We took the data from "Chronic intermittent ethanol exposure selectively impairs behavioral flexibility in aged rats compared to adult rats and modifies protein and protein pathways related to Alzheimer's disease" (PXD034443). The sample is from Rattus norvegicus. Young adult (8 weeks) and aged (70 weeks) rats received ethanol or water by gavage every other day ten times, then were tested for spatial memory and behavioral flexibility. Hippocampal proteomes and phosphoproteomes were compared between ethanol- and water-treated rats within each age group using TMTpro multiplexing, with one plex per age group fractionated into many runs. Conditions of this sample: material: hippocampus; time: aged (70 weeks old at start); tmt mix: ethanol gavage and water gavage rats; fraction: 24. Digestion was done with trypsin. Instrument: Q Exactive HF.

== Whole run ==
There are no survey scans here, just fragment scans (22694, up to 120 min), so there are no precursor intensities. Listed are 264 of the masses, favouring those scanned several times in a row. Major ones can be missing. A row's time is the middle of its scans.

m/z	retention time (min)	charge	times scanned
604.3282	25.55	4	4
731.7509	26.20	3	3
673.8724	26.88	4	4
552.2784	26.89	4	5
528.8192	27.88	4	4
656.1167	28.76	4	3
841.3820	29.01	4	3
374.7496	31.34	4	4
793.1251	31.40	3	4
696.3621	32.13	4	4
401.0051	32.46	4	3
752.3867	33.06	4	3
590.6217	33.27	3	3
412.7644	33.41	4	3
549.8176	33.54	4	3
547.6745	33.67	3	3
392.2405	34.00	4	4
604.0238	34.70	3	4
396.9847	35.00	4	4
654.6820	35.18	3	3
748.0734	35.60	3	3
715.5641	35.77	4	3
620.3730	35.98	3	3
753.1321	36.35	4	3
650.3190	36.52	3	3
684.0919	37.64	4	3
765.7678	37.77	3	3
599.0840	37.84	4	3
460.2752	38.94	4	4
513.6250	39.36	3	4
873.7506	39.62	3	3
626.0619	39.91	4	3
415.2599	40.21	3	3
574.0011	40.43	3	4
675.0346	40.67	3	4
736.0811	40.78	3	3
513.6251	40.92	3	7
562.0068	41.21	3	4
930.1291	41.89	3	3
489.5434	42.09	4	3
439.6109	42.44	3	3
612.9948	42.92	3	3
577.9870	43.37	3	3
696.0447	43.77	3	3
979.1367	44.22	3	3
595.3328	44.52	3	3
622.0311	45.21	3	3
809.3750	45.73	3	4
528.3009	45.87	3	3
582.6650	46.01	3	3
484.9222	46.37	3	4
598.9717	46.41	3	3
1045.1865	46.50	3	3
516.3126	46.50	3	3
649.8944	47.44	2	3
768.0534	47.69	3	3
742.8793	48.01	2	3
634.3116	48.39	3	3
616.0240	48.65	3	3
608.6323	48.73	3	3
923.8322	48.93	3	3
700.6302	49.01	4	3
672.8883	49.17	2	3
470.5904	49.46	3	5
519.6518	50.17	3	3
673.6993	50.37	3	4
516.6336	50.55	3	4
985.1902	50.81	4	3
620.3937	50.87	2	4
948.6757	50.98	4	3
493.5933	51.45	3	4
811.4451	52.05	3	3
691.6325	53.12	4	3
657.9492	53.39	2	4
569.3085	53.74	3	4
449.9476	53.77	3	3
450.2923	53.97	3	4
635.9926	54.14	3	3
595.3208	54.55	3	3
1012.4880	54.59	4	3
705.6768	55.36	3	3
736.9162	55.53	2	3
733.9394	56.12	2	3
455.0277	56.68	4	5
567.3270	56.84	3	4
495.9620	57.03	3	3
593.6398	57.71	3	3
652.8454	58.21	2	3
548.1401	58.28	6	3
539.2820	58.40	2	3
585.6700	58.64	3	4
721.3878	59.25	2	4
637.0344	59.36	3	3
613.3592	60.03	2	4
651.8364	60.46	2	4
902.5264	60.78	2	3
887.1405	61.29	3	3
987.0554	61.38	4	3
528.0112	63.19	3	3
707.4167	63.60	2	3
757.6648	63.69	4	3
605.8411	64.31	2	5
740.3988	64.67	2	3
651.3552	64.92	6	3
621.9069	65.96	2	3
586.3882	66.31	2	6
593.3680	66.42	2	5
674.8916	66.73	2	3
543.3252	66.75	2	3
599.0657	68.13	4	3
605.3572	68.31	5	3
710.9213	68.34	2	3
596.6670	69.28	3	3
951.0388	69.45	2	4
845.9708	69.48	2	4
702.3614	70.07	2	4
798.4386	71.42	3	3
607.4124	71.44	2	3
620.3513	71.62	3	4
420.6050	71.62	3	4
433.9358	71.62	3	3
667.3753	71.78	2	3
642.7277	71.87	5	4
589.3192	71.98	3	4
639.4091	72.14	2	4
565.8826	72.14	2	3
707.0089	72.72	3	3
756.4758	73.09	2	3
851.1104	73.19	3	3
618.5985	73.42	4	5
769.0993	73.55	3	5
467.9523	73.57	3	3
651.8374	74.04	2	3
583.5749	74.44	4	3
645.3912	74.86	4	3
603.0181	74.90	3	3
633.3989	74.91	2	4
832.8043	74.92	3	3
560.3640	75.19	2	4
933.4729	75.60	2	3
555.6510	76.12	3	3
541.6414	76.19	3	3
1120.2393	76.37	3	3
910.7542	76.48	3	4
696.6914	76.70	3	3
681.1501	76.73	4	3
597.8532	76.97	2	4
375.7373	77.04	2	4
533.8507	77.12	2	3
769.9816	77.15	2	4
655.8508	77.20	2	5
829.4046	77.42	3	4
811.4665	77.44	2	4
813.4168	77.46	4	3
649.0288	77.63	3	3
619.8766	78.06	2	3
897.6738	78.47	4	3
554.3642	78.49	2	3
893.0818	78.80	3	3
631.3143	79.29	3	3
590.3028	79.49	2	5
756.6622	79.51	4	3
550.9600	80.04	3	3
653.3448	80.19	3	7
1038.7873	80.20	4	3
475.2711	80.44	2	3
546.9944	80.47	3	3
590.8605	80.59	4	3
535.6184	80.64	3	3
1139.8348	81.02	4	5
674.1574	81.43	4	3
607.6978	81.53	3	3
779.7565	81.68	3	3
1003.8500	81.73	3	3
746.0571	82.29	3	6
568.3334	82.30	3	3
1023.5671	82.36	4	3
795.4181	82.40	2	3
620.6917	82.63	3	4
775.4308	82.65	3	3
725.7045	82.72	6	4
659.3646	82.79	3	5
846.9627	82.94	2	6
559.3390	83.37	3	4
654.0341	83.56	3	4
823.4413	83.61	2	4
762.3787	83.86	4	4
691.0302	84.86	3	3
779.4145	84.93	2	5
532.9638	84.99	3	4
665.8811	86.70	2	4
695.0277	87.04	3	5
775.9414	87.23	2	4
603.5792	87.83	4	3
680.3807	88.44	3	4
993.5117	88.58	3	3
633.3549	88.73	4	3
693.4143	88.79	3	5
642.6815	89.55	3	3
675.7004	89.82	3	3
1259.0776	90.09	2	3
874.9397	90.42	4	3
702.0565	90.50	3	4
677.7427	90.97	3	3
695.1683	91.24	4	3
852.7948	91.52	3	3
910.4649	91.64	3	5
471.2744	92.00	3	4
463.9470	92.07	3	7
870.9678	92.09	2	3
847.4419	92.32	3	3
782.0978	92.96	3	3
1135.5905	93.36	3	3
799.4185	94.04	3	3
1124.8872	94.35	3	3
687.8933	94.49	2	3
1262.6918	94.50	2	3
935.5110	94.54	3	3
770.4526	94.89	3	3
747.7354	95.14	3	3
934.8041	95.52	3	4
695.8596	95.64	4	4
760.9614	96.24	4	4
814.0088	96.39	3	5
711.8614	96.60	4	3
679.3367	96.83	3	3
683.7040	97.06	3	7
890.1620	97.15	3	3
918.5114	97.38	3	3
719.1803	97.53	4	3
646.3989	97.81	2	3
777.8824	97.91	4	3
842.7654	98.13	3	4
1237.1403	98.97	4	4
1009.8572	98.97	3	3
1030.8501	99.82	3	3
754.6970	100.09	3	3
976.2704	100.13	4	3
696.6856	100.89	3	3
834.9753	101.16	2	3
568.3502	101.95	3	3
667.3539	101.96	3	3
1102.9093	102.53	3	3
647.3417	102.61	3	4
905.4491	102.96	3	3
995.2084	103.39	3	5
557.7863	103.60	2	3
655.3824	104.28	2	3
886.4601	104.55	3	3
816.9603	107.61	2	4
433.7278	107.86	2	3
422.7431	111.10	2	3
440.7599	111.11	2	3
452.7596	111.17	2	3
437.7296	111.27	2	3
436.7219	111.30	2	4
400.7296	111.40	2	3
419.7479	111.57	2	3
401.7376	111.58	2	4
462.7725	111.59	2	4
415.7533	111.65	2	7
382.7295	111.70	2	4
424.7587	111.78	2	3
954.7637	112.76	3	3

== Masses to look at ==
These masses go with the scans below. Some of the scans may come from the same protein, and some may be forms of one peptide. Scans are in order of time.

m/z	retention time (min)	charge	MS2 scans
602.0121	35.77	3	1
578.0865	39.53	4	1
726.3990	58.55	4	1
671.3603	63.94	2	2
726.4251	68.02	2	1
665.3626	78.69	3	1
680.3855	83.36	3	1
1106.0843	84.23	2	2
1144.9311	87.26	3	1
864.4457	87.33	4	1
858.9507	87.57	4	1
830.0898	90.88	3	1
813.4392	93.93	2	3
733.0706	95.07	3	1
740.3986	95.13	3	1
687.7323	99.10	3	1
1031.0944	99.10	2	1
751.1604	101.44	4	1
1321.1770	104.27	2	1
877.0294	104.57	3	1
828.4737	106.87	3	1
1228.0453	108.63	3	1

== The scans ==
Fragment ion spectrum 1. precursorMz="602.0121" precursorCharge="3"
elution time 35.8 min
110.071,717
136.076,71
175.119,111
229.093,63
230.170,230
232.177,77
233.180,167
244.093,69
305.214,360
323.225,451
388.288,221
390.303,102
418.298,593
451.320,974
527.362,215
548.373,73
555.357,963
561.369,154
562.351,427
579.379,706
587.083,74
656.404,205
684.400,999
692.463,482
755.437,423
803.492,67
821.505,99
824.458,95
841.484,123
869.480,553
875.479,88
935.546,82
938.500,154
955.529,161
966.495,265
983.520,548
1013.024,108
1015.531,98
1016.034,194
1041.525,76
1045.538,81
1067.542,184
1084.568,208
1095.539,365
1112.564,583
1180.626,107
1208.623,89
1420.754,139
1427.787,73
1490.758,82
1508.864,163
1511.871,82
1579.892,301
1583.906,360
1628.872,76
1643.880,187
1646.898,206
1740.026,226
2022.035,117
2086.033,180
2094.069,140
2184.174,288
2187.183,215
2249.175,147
Ions assigned: {"110.071": "imm H", "229.093": "NN internal", "244.093": "NE internal", "305.214": "whole tag", "390.303": "a1", "418.298": "b1", "451.320": "y1", "527.362": "a2", "555.357": "b2", "561.369": "y2-H2O", "562.351": "y2-NH3", "579.379": "y2", "656.404": "a3", "684.400": "b3", "692.463": "y3", "755.437": "b4", "803.492": "y4-H2O", "821.505": "y4", "841.484": "a5", "869.480": "b5", "935.546": "y5", "955.529": "a6", "966.495": "b6-NH3", "983.520": "b6", "1084.568": "a7", "1095.539": "b7-NH3", "1112.564": "b7", "1208.623": "b8-NH3"}
Peptide call: (tmtpro)-LHEANNELQK(tmtpro) - firm, 99%

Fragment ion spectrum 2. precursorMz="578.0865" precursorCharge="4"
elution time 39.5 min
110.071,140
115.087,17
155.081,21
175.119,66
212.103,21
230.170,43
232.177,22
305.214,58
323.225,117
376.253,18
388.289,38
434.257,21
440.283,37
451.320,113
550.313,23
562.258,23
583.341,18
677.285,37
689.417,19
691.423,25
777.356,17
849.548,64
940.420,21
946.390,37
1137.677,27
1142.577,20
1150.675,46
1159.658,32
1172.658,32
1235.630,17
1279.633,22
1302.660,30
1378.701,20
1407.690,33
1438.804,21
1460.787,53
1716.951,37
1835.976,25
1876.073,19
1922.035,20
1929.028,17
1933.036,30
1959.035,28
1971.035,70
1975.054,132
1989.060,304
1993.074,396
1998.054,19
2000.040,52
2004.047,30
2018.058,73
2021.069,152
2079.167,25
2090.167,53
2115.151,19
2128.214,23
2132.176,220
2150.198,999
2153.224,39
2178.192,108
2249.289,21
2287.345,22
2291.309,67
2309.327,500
Ions assigned: {"175.119": "y1", "305.214": "whole tag", "434.257": "b1", "849.548": "y4", "1150.675": "y7", "1159.658": "b5", "1460.787": "b8", "1876.073": "y11", "2309.327": "parent"}
Peptide call: (tmtpro)-EVGK(tmtpro)DVSDEK(tmtpro)LR with a sodium ion in place of a proton (+21.982 Da); the site is not settled - speculative, 35%; alternatively other - fair, 65%

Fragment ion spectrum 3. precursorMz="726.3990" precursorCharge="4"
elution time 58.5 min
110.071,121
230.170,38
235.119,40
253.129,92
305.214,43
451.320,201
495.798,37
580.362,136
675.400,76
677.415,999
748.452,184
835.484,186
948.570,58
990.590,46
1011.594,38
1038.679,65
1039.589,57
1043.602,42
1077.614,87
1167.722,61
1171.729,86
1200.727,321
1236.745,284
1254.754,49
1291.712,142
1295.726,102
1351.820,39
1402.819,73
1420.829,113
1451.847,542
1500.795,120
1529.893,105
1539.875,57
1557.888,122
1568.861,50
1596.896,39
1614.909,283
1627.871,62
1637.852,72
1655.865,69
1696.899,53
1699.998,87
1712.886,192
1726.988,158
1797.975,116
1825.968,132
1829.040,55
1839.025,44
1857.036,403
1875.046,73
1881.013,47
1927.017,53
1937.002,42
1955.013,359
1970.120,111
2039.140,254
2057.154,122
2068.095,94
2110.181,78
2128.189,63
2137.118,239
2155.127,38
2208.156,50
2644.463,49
Ions assigned: {"110.071": "imm H", "305.214": "whole tag", "451.320": "y1", "580.362": "y2", "677.415": "y3", "748.452": "y4", "835.484": "y5", "948.570": "y6", "1038.679": "b4", "1077.614": "y7", "1167.722": "b5", "1236.745": "b6-H3PO4", "1420.829": "b8-H3PO4", "1500.795": "b8-H2O", "1557.888": "b9-H3PO4", "1568.861": "y12", "1614.909": "b10-H3PO4", "1627.871": "a9", "1637.852": "b9-H2O", "1655.865": "b9", "1712.886": "b10", "1797.975": "a11", "1825.968": "b11", "1857.036": "b12-H3PO4", "1927.017": "a12", "1937.002": "b12-H2O", "1955.013": "b12", "1970.120": "b13-H3PO4", "2057.154": "b14-H3PO4", "2068.095": "b13", "2128.189": "b15-H3PO4", "2137.118": "b14-H2O", "2155.127": "b14", "2208.156": "b15-H2O"}
Peptide call: (tmtpro)-TLSK(tmtpro)ES(ph)PSHGLELSAPEK(tmtpro) - good, 85%; alternatively (tmtpro)-TLSK(tmtpro)ESPS(ph)HGLELSAPEK(tmtpro) - speculative, 15%
Too few site-determining ions to place the modification firmly.

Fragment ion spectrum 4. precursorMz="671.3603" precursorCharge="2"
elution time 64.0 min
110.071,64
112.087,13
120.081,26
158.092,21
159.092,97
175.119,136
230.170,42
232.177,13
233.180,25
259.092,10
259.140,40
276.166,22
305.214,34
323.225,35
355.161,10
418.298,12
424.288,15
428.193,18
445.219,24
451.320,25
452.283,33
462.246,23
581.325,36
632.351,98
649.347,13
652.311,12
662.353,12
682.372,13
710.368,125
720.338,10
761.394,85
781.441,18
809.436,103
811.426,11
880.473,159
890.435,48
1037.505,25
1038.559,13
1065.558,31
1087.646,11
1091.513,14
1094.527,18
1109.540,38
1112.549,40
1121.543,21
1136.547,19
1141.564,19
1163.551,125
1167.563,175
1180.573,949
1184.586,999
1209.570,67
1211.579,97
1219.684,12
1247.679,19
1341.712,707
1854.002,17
Ions assigned: {"112.087": "imm R-NH3", "120.081": "imm F", "158.092": "y1-NH3", "159.092": "imm W", "175.119": "y1", "259.140": "y2-NH3", "276.166": "y2", "305.214": "whole tag", "424.288": "a1", "445.219": "y3-NH3", "452.283": "b1", "462.246": "y3", "581.325": "b2", "632.351": "y5", "662.353": "parent-H2O++", "682.372": "a3", "710.368": "b3", "761.394": "y6", "781.441": "a4", "809.436": "b4", "880.473": "b5", "890.435": "y7", "1341.712": "parent"}
Peptide call: (tmtpro)-FEEVAWTR - firm, 99%

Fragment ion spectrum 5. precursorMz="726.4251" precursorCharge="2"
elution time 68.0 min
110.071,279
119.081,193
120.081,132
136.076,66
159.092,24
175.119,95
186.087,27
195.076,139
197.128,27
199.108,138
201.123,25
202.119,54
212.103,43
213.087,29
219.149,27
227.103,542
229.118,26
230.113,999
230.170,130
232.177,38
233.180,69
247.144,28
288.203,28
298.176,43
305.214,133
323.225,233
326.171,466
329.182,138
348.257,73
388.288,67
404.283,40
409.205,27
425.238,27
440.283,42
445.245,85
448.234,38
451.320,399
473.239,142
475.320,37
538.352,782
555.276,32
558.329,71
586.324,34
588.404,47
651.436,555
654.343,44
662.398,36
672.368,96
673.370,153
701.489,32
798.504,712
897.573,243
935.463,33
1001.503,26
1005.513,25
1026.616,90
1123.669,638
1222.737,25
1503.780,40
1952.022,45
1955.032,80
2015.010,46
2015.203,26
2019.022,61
Ions assigned: {"120.081": "imm F", "197.128": "VP internal", "199.108": "PE-CO internal", "201.123": "LS internal", "202.119": "a2", "212.103": "b2-H2O", "213.087": "b2-NH3", "219.149": "VF-CO internal", "227.103": "PE internal", "229.118": "EV internal", "230.113": "b2", "247.144": "VF internal", "305.214": "whole tag", "326.171": "VPE internal", "329.182": "b3", "409.205": "b4-NH3", "425.238": "VPEV internal", "440.283": "y5-H2O++", "451.320": "y1", "473.239": "PEVF internal", "538.352": "y2", "555.276": "b5", "586.324": "PEVFL internal", "651.436": "y3", "654.343": "b6", "798.504": "y4", "897.573": "y5", "1026.616": "y6", "1123.669": "y7", "1222.737": "y8"}
Peptide call: TQVPEVFLSK(tmtpro) - firm, 99%

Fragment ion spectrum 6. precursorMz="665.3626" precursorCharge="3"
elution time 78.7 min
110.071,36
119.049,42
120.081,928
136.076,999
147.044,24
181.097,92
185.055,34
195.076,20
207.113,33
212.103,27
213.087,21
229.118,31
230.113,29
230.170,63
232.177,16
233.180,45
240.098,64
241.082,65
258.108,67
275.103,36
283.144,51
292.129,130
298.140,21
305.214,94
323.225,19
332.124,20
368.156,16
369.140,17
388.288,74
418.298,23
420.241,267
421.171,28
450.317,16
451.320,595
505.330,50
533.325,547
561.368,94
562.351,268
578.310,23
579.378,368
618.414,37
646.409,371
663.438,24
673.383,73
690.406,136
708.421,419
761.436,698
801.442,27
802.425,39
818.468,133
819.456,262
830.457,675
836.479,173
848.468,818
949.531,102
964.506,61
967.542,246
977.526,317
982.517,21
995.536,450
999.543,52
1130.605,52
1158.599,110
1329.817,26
Ions assigned: {"120.081": "imm F", "136.076": "imm Y", "229.118": "ID internal", "230.113": "QE-CO internal", "240.098": "QE-H2O internal", "258.108": "QE internal", "292.129": "YQ internal", "305.214": "whole tag", "420.241": "b1", "421.171": "YQE internal", "451.320": "y1", "505.330": "a2", "533.325": "b2", "561.368": "y2-H2O", "562.351": "y2-NH3", "579.378": "y2", "618.414": "a3", "646.409": "b3", "690.406": "y3-H2O", "708.421": "y3", "761.436": "b4", "818.468": "y4-H2O", "819.456": "y4-NH3", "830.457": "b5-H2O", "836.479": "y4", "848.468": "b5", "967.542": "a6", "977.526": "b6-H2O", "982.517": "y5-NH3", "995.536": "b6", "999.543": "y5", "1130.605": "a7", "1158.599": "b7"}
Peptide call: (tmtpro)-DIIDSFYQEQK(tmtpro) - firm, 99%

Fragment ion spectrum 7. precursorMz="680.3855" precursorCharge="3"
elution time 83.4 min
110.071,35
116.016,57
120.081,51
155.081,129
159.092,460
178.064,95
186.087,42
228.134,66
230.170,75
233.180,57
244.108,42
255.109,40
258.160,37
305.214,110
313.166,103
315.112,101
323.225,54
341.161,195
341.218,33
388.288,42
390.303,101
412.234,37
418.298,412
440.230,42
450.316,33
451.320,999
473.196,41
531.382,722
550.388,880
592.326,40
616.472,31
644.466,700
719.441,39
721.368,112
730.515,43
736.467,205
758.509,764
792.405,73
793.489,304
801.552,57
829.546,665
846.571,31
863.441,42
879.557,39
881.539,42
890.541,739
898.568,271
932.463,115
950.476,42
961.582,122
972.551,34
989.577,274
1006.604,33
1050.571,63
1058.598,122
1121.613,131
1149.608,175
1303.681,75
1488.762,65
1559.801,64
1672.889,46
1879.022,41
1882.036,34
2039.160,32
Ions assigned: {"155.081": "PG internal", "159.092": "imm W", "186.087": "NA internal", "228.134": "LN internal", "244.108": "GW internal", "305.214": "whole tag", "315.112": "C(cam)PG internal", "341.161": "PGW internal", "341.218": "LLN internal", "390.303": "a1", "418.298": "b1", "440.230": "PGWV internal", "451.320": "y1", "531.382": "b2", "550.388": "y2", "616.472": "a3", "644.466": "b3", "719.441": "y3-NH3", "730.515": "a4", "736.467": "y3", "758.509": "b4", "793.489": "y4", "801.552": "a5", "829.546": "b5", "890.541": "y5", "961.582": "a6", "972.551": "b6-NH3", "989.577": "b6", "1050.571": "y6", "1121.613": "a7", "1149.608": "b7", "1303.681": "b9"}
Peptide call: (tmtpro)-ILLNAC(cam)C(cam)PGWVK(tmtpro) - firm, 99%

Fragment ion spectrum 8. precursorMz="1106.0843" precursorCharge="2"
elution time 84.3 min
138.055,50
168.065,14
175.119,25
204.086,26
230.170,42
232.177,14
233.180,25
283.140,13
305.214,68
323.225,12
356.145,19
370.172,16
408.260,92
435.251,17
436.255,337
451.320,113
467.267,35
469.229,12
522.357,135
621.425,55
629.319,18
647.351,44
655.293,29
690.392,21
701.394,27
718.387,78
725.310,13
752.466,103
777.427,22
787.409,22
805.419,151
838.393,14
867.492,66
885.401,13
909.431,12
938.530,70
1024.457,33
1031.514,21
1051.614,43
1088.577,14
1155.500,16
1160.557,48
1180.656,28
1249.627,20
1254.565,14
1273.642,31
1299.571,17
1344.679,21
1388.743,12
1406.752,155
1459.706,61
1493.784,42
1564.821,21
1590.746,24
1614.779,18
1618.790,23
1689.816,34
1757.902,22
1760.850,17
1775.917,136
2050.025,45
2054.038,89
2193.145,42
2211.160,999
Ions assigned: {"283.140": "PNA internal", "305.214": "whole tag", "356.145": "PEE internal", "370.172": "PNAS internal", "408.260": "a1", "436.255": "b1", "451.320": "y1", "469.229": "PEEL internal", "522.357": "y2", "621.425": "y3", "647.351": "b3", "655.293": "PEELAD internal", "690.392": "a4", "718.387": "b4", "752.466": "y4", "777.427": "a5", "787.409": "b5-H2O", "805.419": "b5", "867.492": "y5", "938.530": "y6", "1031.514": "b7", "1051.614": "y7", "1160.557": "b8", "1180.656": "y8", "1273.642": "b9", "1344.679": "b10", "1388.743": "y10-H2O", "1406.752": "y10", "1459.706": "b11", "1493.784": "y11", "1564.821": "y12", "1590.746": "b12", "1689.816": "b13", "1757.902": "y14-H2O", "1760.850": "b14", "1775.917": "y14", "2211.160": "parent"}
Peptide call: (tmtpro)-MPNASPEELADMVAK(tmtpro) - firm, 99%

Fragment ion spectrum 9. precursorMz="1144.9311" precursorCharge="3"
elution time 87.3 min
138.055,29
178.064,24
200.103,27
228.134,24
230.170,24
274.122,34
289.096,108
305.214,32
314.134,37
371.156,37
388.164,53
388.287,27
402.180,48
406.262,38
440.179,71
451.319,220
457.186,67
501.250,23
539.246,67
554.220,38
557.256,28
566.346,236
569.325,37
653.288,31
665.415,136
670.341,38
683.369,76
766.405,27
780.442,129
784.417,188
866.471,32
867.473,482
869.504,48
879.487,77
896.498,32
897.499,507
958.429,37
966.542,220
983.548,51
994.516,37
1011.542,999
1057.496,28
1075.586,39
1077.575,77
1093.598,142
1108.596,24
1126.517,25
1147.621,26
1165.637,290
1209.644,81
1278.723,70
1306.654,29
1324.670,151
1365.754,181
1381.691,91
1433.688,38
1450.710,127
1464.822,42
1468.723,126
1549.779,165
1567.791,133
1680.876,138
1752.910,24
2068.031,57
Ions assigned: {"200.103": "AQ internal", "228.134": "IN internal", "274.122": "IC(cam) internal", "289.096": "C(cam)Q internal", "305.214": "whole tag", "314.134": "PTD internal", "371.156": "PTDG internal", "388.164": "C(cam)QV internal", "402.180": "IC(cam)Q internal", "406.262": "b1", "451.319": "y1", "501.250": "VIC(cam)Q internal", "557.256": "PTDGSV internal", "566.346": "y2", "569.325": "b2", "665.415": "y3", "683.369": "b3", "766.405": "b4-H2O", "780.442": "y4", "784.417": "b4", "867.473": "y5", "869.504": "a5", "879.487": "b5-H2O", "897.499": "b5", "966.542": "y6", "983.548": "a6", "994.516": "b6-NH3", "1011.542": "b6", "1077.575": "y7-NH3", "1108.596": "b7", "1147.621": "y8-H2O", "1165.637": "y8", "1209.644": "b8", "1278.723": "y9", "1306.654": "b9-H2O", "1324.670": "b9", "1365.754": "y10", "1381.691": "b10", "1450.710": "b11-H2O", "1464.822": "y11", "1468.723": "b11", "1549.779": "b12-H2O", "1567.791": "b12", "1680.876": "b13", "1752.910": "y13", "2068.031": "b16"}
Peptide call: (tmtpro)-TYNTINPTDGSVIC(cam)QVSLAQVSDVDK(tmtpro) - firm, 99%

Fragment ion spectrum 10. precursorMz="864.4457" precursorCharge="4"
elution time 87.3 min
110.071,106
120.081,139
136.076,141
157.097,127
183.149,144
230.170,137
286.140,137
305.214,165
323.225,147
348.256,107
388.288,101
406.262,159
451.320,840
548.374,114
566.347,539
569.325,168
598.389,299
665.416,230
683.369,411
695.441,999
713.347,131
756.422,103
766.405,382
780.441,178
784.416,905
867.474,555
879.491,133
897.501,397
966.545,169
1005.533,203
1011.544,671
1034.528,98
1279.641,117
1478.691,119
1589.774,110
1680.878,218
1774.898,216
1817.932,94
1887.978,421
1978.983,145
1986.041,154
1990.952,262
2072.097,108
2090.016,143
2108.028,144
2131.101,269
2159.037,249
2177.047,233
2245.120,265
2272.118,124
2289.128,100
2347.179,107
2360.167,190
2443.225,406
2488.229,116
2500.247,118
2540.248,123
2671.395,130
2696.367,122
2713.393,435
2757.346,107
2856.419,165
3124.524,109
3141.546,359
Ions assigned: nothing assigned
Peptide call: no reliable match

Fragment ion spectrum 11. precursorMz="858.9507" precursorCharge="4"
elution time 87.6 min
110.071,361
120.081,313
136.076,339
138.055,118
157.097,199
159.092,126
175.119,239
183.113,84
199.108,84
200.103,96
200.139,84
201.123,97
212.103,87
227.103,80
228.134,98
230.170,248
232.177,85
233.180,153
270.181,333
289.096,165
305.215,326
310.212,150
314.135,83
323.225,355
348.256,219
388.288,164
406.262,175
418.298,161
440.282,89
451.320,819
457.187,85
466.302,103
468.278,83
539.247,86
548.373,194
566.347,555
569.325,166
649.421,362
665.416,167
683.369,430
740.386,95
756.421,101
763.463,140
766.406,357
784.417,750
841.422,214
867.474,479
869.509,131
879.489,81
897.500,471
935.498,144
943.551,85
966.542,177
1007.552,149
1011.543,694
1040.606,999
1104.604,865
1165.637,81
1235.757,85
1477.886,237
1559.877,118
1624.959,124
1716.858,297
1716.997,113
Same neutral mass as scan 9, at another charge and at about the same time. Recurring here: scan 9's b5, b6, y1, y2, y3, y5, y6 and y8.
Ions assigned: {"136.076": "imm Y", "305.215": "whole tag", "314.135": "PTD internal", "406.262": "b1", "451.320": "y1", "566.347": "y2", "569.325": "b2", "665.416": "y3", "683.369": "b3", "756.421": "a4", "766.406": "b4-H2O", "784.417": "b4", "867.474": "y5", "869.509": "a5", "879.489": "b5-H2O", "897.500": "b5", "966.542": "y6", "1011.543": "b6", "1165.637": "y8"}
Peptide call: (tmtpro)-TYNTINPTDGSVIC(cam)QVSLAQVSDVDK(tmtpro) - good, 90%

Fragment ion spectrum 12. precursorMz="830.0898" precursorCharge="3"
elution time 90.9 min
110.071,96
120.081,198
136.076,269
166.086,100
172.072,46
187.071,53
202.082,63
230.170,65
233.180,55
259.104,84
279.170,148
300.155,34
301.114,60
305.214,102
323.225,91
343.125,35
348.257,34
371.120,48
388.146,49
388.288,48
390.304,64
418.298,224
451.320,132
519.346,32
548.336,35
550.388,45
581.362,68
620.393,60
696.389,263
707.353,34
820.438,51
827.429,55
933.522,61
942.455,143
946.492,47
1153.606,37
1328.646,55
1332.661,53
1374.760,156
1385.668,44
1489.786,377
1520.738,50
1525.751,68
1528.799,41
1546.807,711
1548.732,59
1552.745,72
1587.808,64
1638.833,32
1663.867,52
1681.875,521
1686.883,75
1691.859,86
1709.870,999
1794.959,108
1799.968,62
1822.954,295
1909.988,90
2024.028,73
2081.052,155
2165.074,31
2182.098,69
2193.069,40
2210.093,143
Ions assigned: {"120.081": "imm F", "136.076": "imm Y", "166.086": "y1", "172.072": "NG internal", "187.071": "GE internal", "202.082": "SN internal", "259.104": "SNG internal", "279.170": "y2", "300.155": "GEL internal", "301.114": "NGE internal", "305.214": "whole tag", "388.146": "SNGE internal", "390.304": "a1", "418.298": "b1", "548.336": "DK(tmtpro) internal", "581.362": "b2", "696.389": "b3", "827.429": "b4", "942.455": "b5", "946.492": "b11-H2O++", "1374.760": "b6", "1489.786": "b7", "1528.799": "b8-H2O", "1546.807": "b8", "1681.875": "a9", "1691.859": "b9-H2O", "1709.870": "b9", "1794.959": "a10", "1822.954": "b10", "1909.988": "b11", "2024.028": "b12", "2081.052": "b13", "2182.098": "a14", "2193.069": "b14-NH3", "2210.093": "b14"}
Peptide call: (tmtpro)-IYDMDK(tmtpro)DGYISNGELF - firm, 99%

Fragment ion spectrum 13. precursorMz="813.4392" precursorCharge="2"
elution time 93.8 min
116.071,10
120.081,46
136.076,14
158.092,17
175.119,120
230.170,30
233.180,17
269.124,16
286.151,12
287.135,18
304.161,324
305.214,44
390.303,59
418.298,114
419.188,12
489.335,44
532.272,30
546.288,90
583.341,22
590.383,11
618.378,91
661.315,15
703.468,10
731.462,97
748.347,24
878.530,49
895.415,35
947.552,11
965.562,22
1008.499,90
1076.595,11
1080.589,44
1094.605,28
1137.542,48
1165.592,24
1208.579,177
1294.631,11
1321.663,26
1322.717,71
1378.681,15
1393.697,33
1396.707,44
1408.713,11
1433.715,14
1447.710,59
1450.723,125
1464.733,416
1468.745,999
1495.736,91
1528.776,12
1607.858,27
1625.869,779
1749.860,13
Ions assigned: {"120.081": "imm F", "158.092": "y1-NH3", "175.119": "y1", "286.151": "y2-H2O", "287.135": "y2-NH3", "304.161": "y2", "305.214": "whole tag", "390.303": "a1", "418.298": "b1", "419.188": "y3", "489.335": "b2", "532.272": "y4", "590.383": "a3", "618.378": "b3", "661.315": "y5", "703.468": "a4", "731.462": "b4", "748.347": "y6", "878.530": "b5", "895.415": "y7", "947.552": "b6-H2O", "965.562": "b6", "1008.499": "y8", "1076.595": "b7-H2O", "1094.605": "b7", "1137.542": "y9", "1208.579": "y10", "1322.717": "b9", "1625.869": "parent"}
Peptide call: (tmtpro)-IAELFSELDER - firm, 99%

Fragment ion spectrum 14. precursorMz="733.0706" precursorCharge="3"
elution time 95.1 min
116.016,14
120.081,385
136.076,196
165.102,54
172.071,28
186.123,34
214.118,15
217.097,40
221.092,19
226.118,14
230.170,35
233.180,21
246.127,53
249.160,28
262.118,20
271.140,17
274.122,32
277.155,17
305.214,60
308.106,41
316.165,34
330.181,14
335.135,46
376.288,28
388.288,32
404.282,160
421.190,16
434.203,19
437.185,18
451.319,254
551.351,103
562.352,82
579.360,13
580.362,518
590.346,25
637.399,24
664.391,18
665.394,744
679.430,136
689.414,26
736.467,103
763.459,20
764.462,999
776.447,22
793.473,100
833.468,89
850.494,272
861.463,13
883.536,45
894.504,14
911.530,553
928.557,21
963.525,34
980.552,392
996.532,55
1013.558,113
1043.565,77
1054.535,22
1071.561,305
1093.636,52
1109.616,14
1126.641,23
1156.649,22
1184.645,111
Ions assigned: {"120.081": "imm F", "136.076": "imm Y", "172.071": "GN internal", "186.123": "NV-CO internal", "214.118": "NV internal", "221.092": "YG internal", "246.127": "C(cam)L-CO internal", "249.160": "LY-CO internal", "262.118": "FN internal", "271.140": "GNV internal", "274.122": "C(cam)L internal", "277.155": "LY internal", "305.214": "whole tag", "308.106": "FC(cam) internal", "335.135": "YGN internal", "376.288": "a1", "404.282": "b1", "421.190": "FC(cam)L internal", "434.203": "YGNV internal", "437.185": "C(cam)LY internal", "451.319": "y1", "551.351": "b2", "562.352": "y2-H2O", "580.362": "y2", "637.399": "a3", "665.394": "b3", "679.430": "y3", "736.467": "a4", "764.462": "b4", "776.447": "y4-NH3", "793.473": "y4", "833.468": "y5-NH3", "850.494": "y5", "883.536": "a5", "894.504": "b5-NH3", "911.530": "b5", "996.532": "y6-NH3", "1013.558": "y6", "1043.565": "a6", "1054.535": "b6-NH3", "1071.561": "b6", "1109.616": "y7-NH3", "1126.641": "y7", "1156.649": "a7", "1184.645": "b7"}
Peptide call: (tmtpro)-VFNVFC(cam)LYGNVEK(tmtpro) - firm, 99%

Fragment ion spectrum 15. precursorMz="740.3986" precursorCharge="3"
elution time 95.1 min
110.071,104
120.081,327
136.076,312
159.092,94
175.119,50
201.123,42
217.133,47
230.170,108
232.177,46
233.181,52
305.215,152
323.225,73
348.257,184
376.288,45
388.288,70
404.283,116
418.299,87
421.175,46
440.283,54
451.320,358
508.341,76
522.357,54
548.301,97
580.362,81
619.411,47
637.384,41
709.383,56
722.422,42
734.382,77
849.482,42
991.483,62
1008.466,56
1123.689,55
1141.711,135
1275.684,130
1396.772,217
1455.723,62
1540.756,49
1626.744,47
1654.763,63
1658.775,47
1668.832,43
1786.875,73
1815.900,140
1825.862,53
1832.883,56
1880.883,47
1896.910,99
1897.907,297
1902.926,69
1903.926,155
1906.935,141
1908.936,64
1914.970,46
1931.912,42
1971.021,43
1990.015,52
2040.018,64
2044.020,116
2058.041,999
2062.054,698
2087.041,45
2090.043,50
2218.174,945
Ions assigned: nothing assigned
Peptide call: unknown

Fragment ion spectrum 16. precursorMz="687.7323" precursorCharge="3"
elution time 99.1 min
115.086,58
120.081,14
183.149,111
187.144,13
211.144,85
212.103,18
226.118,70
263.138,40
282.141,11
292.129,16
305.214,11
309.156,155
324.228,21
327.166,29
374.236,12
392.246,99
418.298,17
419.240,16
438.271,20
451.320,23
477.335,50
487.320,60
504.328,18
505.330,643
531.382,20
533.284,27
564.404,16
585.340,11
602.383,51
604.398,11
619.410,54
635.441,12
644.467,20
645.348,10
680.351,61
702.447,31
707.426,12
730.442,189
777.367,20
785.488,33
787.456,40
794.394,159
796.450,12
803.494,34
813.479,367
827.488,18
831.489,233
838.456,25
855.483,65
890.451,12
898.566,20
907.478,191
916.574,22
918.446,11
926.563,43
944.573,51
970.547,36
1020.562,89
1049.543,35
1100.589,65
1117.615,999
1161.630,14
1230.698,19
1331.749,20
Ions assigned: {"120.081": "imm F", "183.149": "LP-CO internal", "211.144": "LP internal", "226.118": "PQ internal", "263.138": "y2", "305.214": "whole tag", "309.156": "PQT-H2O internal", "324.228": "IPL internal", "327.166": "PQT internal", "392.246": "b1", "419.240": "y3", "438.271": "PLLN internal", "477.335": "a2", "487.320": "b2-H2O", "505.330": "b2", "533.284": "y4", "585.340": "PLLNF internal", "602.383": "b3", "680.351": "y5", "702.447": "a4", "730.442": "b4", "777.367": "y6-NH3", "794.394": "y6", "803.494": "a5", "813.479": "b5-H2O", "831.489": "b5", "890.451": "y7-NH3", "907.478": "y7", "916.574": "a6", "926.563": "b6-H2O", "944.573": "b6", "1020.562": "y8", "1100.589": "y9-NH3", "1117.615": "y9", "1230.698": "y10", "1331.749": "y11"}
Peptide call: (tmtpro)-SLPQTIPLLNFNRPF - firm, 99%

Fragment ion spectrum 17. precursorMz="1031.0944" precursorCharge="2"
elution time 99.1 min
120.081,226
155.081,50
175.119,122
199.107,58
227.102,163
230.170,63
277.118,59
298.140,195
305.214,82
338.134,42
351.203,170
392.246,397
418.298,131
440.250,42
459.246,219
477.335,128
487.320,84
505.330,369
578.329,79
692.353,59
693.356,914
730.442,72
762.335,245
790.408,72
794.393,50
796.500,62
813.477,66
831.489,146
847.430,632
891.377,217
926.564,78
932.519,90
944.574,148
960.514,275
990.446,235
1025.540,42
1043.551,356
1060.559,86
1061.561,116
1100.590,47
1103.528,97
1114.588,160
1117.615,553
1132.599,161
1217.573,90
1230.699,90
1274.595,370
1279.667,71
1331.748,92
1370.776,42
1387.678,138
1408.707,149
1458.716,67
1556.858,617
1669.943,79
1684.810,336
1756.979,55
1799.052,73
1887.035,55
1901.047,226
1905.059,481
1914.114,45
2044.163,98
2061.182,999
Same neutral mass as scan 16, at another charge and at about the same time. The peaks in common include that scan's b2, b4, b5, b6, y6, y9, y10 and y11.
Ions assigned: {"120.081": "imm F", "305.214": "whole tag", "392.246": "b1", "440.250": "LPQT internal", "477.335": "a2", "487.320": "b2-H2O", "505.330": "b2", "730.442": "b4", "794.393": "y6", "813.477": "b5-H2O", "831.489": "b5", "926.564": "b6-H2O", "944.574": "b6", "1100.590": "y9-NH3", "1117.615": "y9", "1230.699": "y10", "1331.748": "y11", "1556.858": "y13", "1669.943": "y14", "1799.052": "b13", "2061.182": "parent"}
Peptide call: (tmtpro)-SLPQTIPLLNFNRPF - firm, 99%

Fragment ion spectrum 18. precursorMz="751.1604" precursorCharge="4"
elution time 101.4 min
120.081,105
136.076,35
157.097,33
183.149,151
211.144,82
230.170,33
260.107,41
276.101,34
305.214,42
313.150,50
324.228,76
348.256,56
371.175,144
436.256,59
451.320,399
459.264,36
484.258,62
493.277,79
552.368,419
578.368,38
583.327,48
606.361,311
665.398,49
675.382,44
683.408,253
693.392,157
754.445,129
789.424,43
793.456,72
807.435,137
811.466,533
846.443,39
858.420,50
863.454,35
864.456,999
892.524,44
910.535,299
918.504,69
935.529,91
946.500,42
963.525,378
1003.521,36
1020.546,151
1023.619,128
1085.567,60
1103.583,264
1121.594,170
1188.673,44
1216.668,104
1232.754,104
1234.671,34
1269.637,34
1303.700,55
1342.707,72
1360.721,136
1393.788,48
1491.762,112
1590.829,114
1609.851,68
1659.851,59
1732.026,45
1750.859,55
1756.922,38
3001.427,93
Ions assigned: {"157.097": "GV internal", "183.149": "PI-CO internal", "211.144": "PI internal", "260.107": "VC(cam) internal", "276.101": "SGM internal", "305.214": "whole tag", "324.228": "PII internal", "371.175": "C(cam)PI internal", "436.256": "b1", "451.320": "y1", "484.258": "C(cam)PII internal", "493.277": "b2", "552.368": "y2", "578.368": "a3", "606.361": "b3", "665.398": "y3-H2O", "675.382": "b4-H2O", "683.408": "y3", "693.392": "b4", "754.445": "y4", "789.424": "b5-H2O", "793.456": "y5-H2O", "807.435": "b5", "811.466": "y5", "846.443": "b6-H2O", "864.456": "b6", "892.524": "y6-H2O", "910.535": "y6", "935.529": "a7", "946.500": "b7-NH3", "963.525": "b7", "1003.521": "b8-NH3", "1020.546": "b8", "1023.619": "y7", "1103.583": "b9-H2O", "1121.594": "b9", "1216.668": "b10-H2O", "1234.671": "b10", "1303.700": "b11-H2O", "1360.721": "b12-H2O", "1393.788": "y10", "1491.762": "b13-H2O", "1590.829": "b14-H2O", "1750.859": "b15-H2O"}
Peptide call: (tmtpro)-MGISNGVGTLSGMVC(cam)PIIVGAMTK(tmtpro) - fair, 70%; alternatively (tmtpro)-MGISNGVGTLSGMVC(cam)PLIVGAMTK(tmtpro) - speculative, 30%
The I/L forms fit the peaks equally well.

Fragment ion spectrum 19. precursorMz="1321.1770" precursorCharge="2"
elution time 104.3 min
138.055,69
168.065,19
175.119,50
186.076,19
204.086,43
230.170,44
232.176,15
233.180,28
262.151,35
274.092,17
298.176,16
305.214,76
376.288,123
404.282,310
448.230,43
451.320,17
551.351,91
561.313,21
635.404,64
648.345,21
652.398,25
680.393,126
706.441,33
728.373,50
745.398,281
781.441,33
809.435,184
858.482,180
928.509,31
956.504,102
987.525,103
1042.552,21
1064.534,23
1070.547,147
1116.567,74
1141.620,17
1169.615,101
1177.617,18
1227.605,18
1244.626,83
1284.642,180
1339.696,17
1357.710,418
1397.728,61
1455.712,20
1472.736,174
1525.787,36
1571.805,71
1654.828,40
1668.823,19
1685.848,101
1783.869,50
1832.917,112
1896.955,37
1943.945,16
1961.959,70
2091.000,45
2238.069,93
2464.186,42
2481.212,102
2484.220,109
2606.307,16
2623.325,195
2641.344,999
Ions assigned: {"175.119": "y1", "262.151": "y2", "298.176": "LPS internal", "305.214": "whole tag", "376.288": "a1", "404.282": "b1", "448.230": "y3", "551.351": "b2", "561.313": "y4", "648.345": "y5", "652.398": "a3", "680.393": "b3", "728.373": "y6-NH3", "745.398": "y6", "781.441": "a4", "809.435": "b4", "858.482": "y7", "928.509": "a5", "956.504": "b5", "987.525": "y8", "1042.552": "a6", "1070.547": "b6", "1116.567": "y9", "1141.620": "a7", "1169.615": "b7", "1227.605": "y10-NH3", "1244.626": "y10", "1284.642": "b8", "1339.696": "y11-H2O", "1357.710": "y11", "1397.728": "b9", "1455.712": "y12-NH3", "1472.736": "y12", "1525.787": "b10", "1571.805": "y13", "1654.828": "b11", "1668.823": "y14-NH3", "1685.848": "y14", "1783.869": "b12", "1832.917": "y15", "1896.955": "b13", "1943.945": "y16-H2O", "1961.959": "y16", "2091.000": "y17", "2238.069": "y18", "2641.344": "parent"}
Peptide call: (tmtpro)-VFEEFNVDLQEELPSLWSR - firm, 99%

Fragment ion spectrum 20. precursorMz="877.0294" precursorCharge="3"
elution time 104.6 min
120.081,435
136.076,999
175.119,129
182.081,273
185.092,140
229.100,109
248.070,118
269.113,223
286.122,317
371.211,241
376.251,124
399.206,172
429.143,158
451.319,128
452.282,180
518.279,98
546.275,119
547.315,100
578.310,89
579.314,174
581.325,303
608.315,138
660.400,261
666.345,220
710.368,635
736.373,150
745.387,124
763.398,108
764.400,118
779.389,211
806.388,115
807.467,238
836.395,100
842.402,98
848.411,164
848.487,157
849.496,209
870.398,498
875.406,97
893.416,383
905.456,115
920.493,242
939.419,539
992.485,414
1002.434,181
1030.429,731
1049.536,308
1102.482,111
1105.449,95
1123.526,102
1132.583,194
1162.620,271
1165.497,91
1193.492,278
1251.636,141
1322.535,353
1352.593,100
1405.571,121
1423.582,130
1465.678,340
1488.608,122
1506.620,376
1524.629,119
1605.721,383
Ions assigned: {"120.081": "imm F", "136.076": "imm Y", "182.081": "y1", "229.100": "PM internal", "248.070": "C(cam)S internal", "269.113": "y2", "286.122": "PMG internal", "399.206": "PMGI internal", "429.143": "y3", "452.282": "b1", "546.275": "PMGIF internal", "581.325": "b2", "710.368": "b3", "842.402": "a4", "870.398": "b4", "1002.434": "a5", "1030.429": "b5", "1105.449": "y9", "1165.497": "a6", "1193.492": "b6", "1322.535": "b7", "1405.571": "b8-H2O", "1423.582": "b8", "1506.620": "b9-H2O", "1524.629": "b9"}
Peptide call: (tmtpro)-FEEC(cam)C(cam)YETTPMGIFMC(cam)SY - firm, 99%

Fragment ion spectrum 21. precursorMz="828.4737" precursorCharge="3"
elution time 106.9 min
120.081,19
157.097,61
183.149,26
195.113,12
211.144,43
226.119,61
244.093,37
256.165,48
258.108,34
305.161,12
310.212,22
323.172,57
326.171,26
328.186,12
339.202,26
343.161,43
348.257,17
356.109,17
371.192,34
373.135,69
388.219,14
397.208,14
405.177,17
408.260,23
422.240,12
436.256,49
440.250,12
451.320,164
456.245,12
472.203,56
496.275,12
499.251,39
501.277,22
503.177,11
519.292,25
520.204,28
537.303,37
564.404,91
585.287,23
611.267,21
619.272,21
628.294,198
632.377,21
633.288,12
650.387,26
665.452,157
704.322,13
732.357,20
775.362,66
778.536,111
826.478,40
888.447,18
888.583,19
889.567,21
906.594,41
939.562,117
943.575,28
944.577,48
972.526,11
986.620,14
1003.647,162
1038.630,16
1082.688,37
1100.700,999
Ions assigned: {"120.081": "imm F", "501.277": "y5", "826.478": "b5", "939.562": "b6", "972.526": "y9", "1038.630": "b7"}
Peptide call: (tmtpro)-VFGFAIVATSTLNMLIPSAAR - good, 90%

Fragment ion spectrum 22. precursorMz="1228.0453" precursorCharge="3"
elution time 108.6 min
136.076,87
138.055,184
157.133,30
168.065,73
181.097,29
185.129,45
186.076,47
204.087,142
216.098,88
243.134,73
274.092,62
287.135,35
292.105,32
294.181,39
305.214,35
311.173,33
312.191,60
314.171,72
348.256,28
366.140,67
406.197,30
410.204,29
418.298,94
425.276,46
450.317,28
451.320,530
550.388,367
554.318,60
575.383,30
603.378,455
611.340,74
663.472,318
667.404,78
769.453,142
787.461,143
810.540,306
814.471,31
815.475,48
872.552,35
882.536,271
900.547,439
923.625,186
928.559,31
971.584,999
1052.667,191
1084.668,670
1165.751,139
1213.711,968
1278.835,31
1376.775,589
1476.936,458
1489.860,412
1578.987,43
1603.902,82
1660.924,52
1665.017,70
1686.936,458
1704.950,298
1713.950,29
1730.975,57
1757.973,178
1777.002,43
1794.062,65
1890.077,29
Ions assigned: {"136.076": "imm Y", "157.133": "IA-CO internal", "185.129": "IA internal", "216.098": "NT internal", "243.134": "LE internal", "287.135": "NTA internal", "294.181": "PTL-H2O internal", "305.214": "whole tag", "312.191": "PTL internal", "314.171": "ALE internal", "406.197": "LEY internal", "418.298": "b1", "425.276": "PTLI internal", "451.320": "y1", "550.388": "y2", "554.318": "PTLIE internal", "575.383": "a3", "603.378": "b3", "611.340": "PSIALE internal", "663.472": "y3", "667.404": "PTLIEL internal", "769.453": "b5-H2O", "787.461": "b5", "810.540": "y4", "872.552": "a6", "882.536": "b6-H2O", "900.547": "b6", "923.625": "y5", "971.584": "b7", "1052.667": "y6", "1084.668": "b8", "1165.751": "y7", "1213.711": "b9", "1278.835": "y8", "1376.775": "b10", "1476.936": "y10", "1489.860": "b11", "1603.902": "b12", "1665.017": "y12", "1686.936": "b13-H2O", "1704.950": "b13", "1757.973": "b14-H2O", "1794.062": "y13"}
Peptide call: (tmtpro)-IGQPSIALEYINTAIESTPTLIELFLVK(tmtpro) - firm, 99%

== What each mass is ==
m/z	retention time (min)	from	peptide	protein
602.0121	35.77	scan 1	(tmtpro)-LHEANNELQK(tmtpro)	Hook3
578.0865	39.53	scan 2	(tmtpro)-EVGK(tmtpro)DVSDEK(tmtpro)LR and a sodium ion in place of a proton (+21.982 Da), position not fixed by the fragments (only a guess)	Cs, if the peptide is right
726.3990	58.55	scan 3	(tmtpro)-TLSK(tmtpro)ES(ph)PSHGLELSAPEK(tmtpro) (site uncertain)	Acsbg1
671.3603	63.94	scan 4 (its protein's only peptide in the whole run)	(tmtpro)-FEEVAWTR	Nlgn1 (rests on one peptide)
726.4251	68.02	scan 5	TQVPEVFLSK(tmtpro)	Gc
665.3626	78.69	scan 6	(tmtpro)-DIIDSFYQEQK(tmtpro)	Acsbg1
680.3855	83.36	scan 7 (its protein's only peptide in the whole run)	(tmtpro)-ILLNAC(cam)C(cam)PGWVK(tmtpro)	Cbr3 (rests on one peptide)
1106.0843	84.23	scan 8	(tmtpro)-MPNASPEELADMVAK(tmtpro)	Gc
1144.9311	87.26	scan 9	(tmtpro)-TYNTINPTDGSVIC(cam)QVSLAQVSDVDK(tmtpro)	Aldh1l1
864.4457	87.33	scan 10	unknown	-
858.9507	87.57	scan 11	(tmtpro)-TYNTINPTDGSVIC(cam)QVSLAQVSDVDK(tmtpro)	Aldh1l1
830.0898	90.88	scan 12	(tmtpro)-IYDMDK(tmtpro)DGYISNGELF	Ppp3r1
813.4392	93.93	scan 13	(tmtpro)-IAELFSELDER	Serpina3k
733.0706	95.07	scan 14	(tmtpro)-VFNVFC(cam)LYGNVEK(tmtpro)	Hnrnpl
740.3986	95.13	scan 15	unknown	-
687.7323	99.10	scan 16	(tmtpro)-SLPQTIPLLNFNRPF	Serpina3k
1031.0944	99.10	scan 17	(tmtpro)-SLPQTIPLLNFNRPF	Serpina3k
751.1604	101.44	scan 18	(tmtpro)-MGISNGVGTLSGMVC(cam)PIIVGAMTK(tmtpro) (I or L uncertain)	Slc17a7 (or a close relative)
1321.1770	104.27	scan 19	(tmtpro)-VFEEFNVDLQEELPSLWSR	Amph
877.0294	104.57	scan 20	(tmtpro)-FEEC(cam)C(cam)YETTPMGIFMC(cam)SY	Gc
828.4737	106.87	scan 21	(tmtpro)-VFGFAIVATSTLNMLIPSAAR	Slc17a7
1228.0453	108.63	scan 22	(tmtpro)-IGQPSIALEYINTAIESTPTLIELFLVK(tmtpro)	Naa15

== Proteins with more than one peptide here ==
- Scans 3 and 6: 2 peptides of Long-chain-fatty-acid--CoA ligase ACSBG1 (Acsbg1, Q924N5). These scans cover residues 48-65 and 710-720 of its 721 residues.
- Scans 5, 8 and 20: 3 peptides of Vitamin D-binding protein (Gc, P04276). These scans cover residues 296-313, 354-363 and 430-444 of its 476 residues.
- Scans 13, 16 and 17: 2 peptides of Serine protease inhibitor A3K (Serpina3k, P05545). These scans cover residues 188-198 and 380-394 of its 416 residues.
- Scans 18 and 21: 2 peptides of Vesicular glutamate transporter 1 (Slc17a7, Q62634). These scans cover residues 146-166 and 438-461 of its 560 residues. 1 of the peptides could also come from a close relative.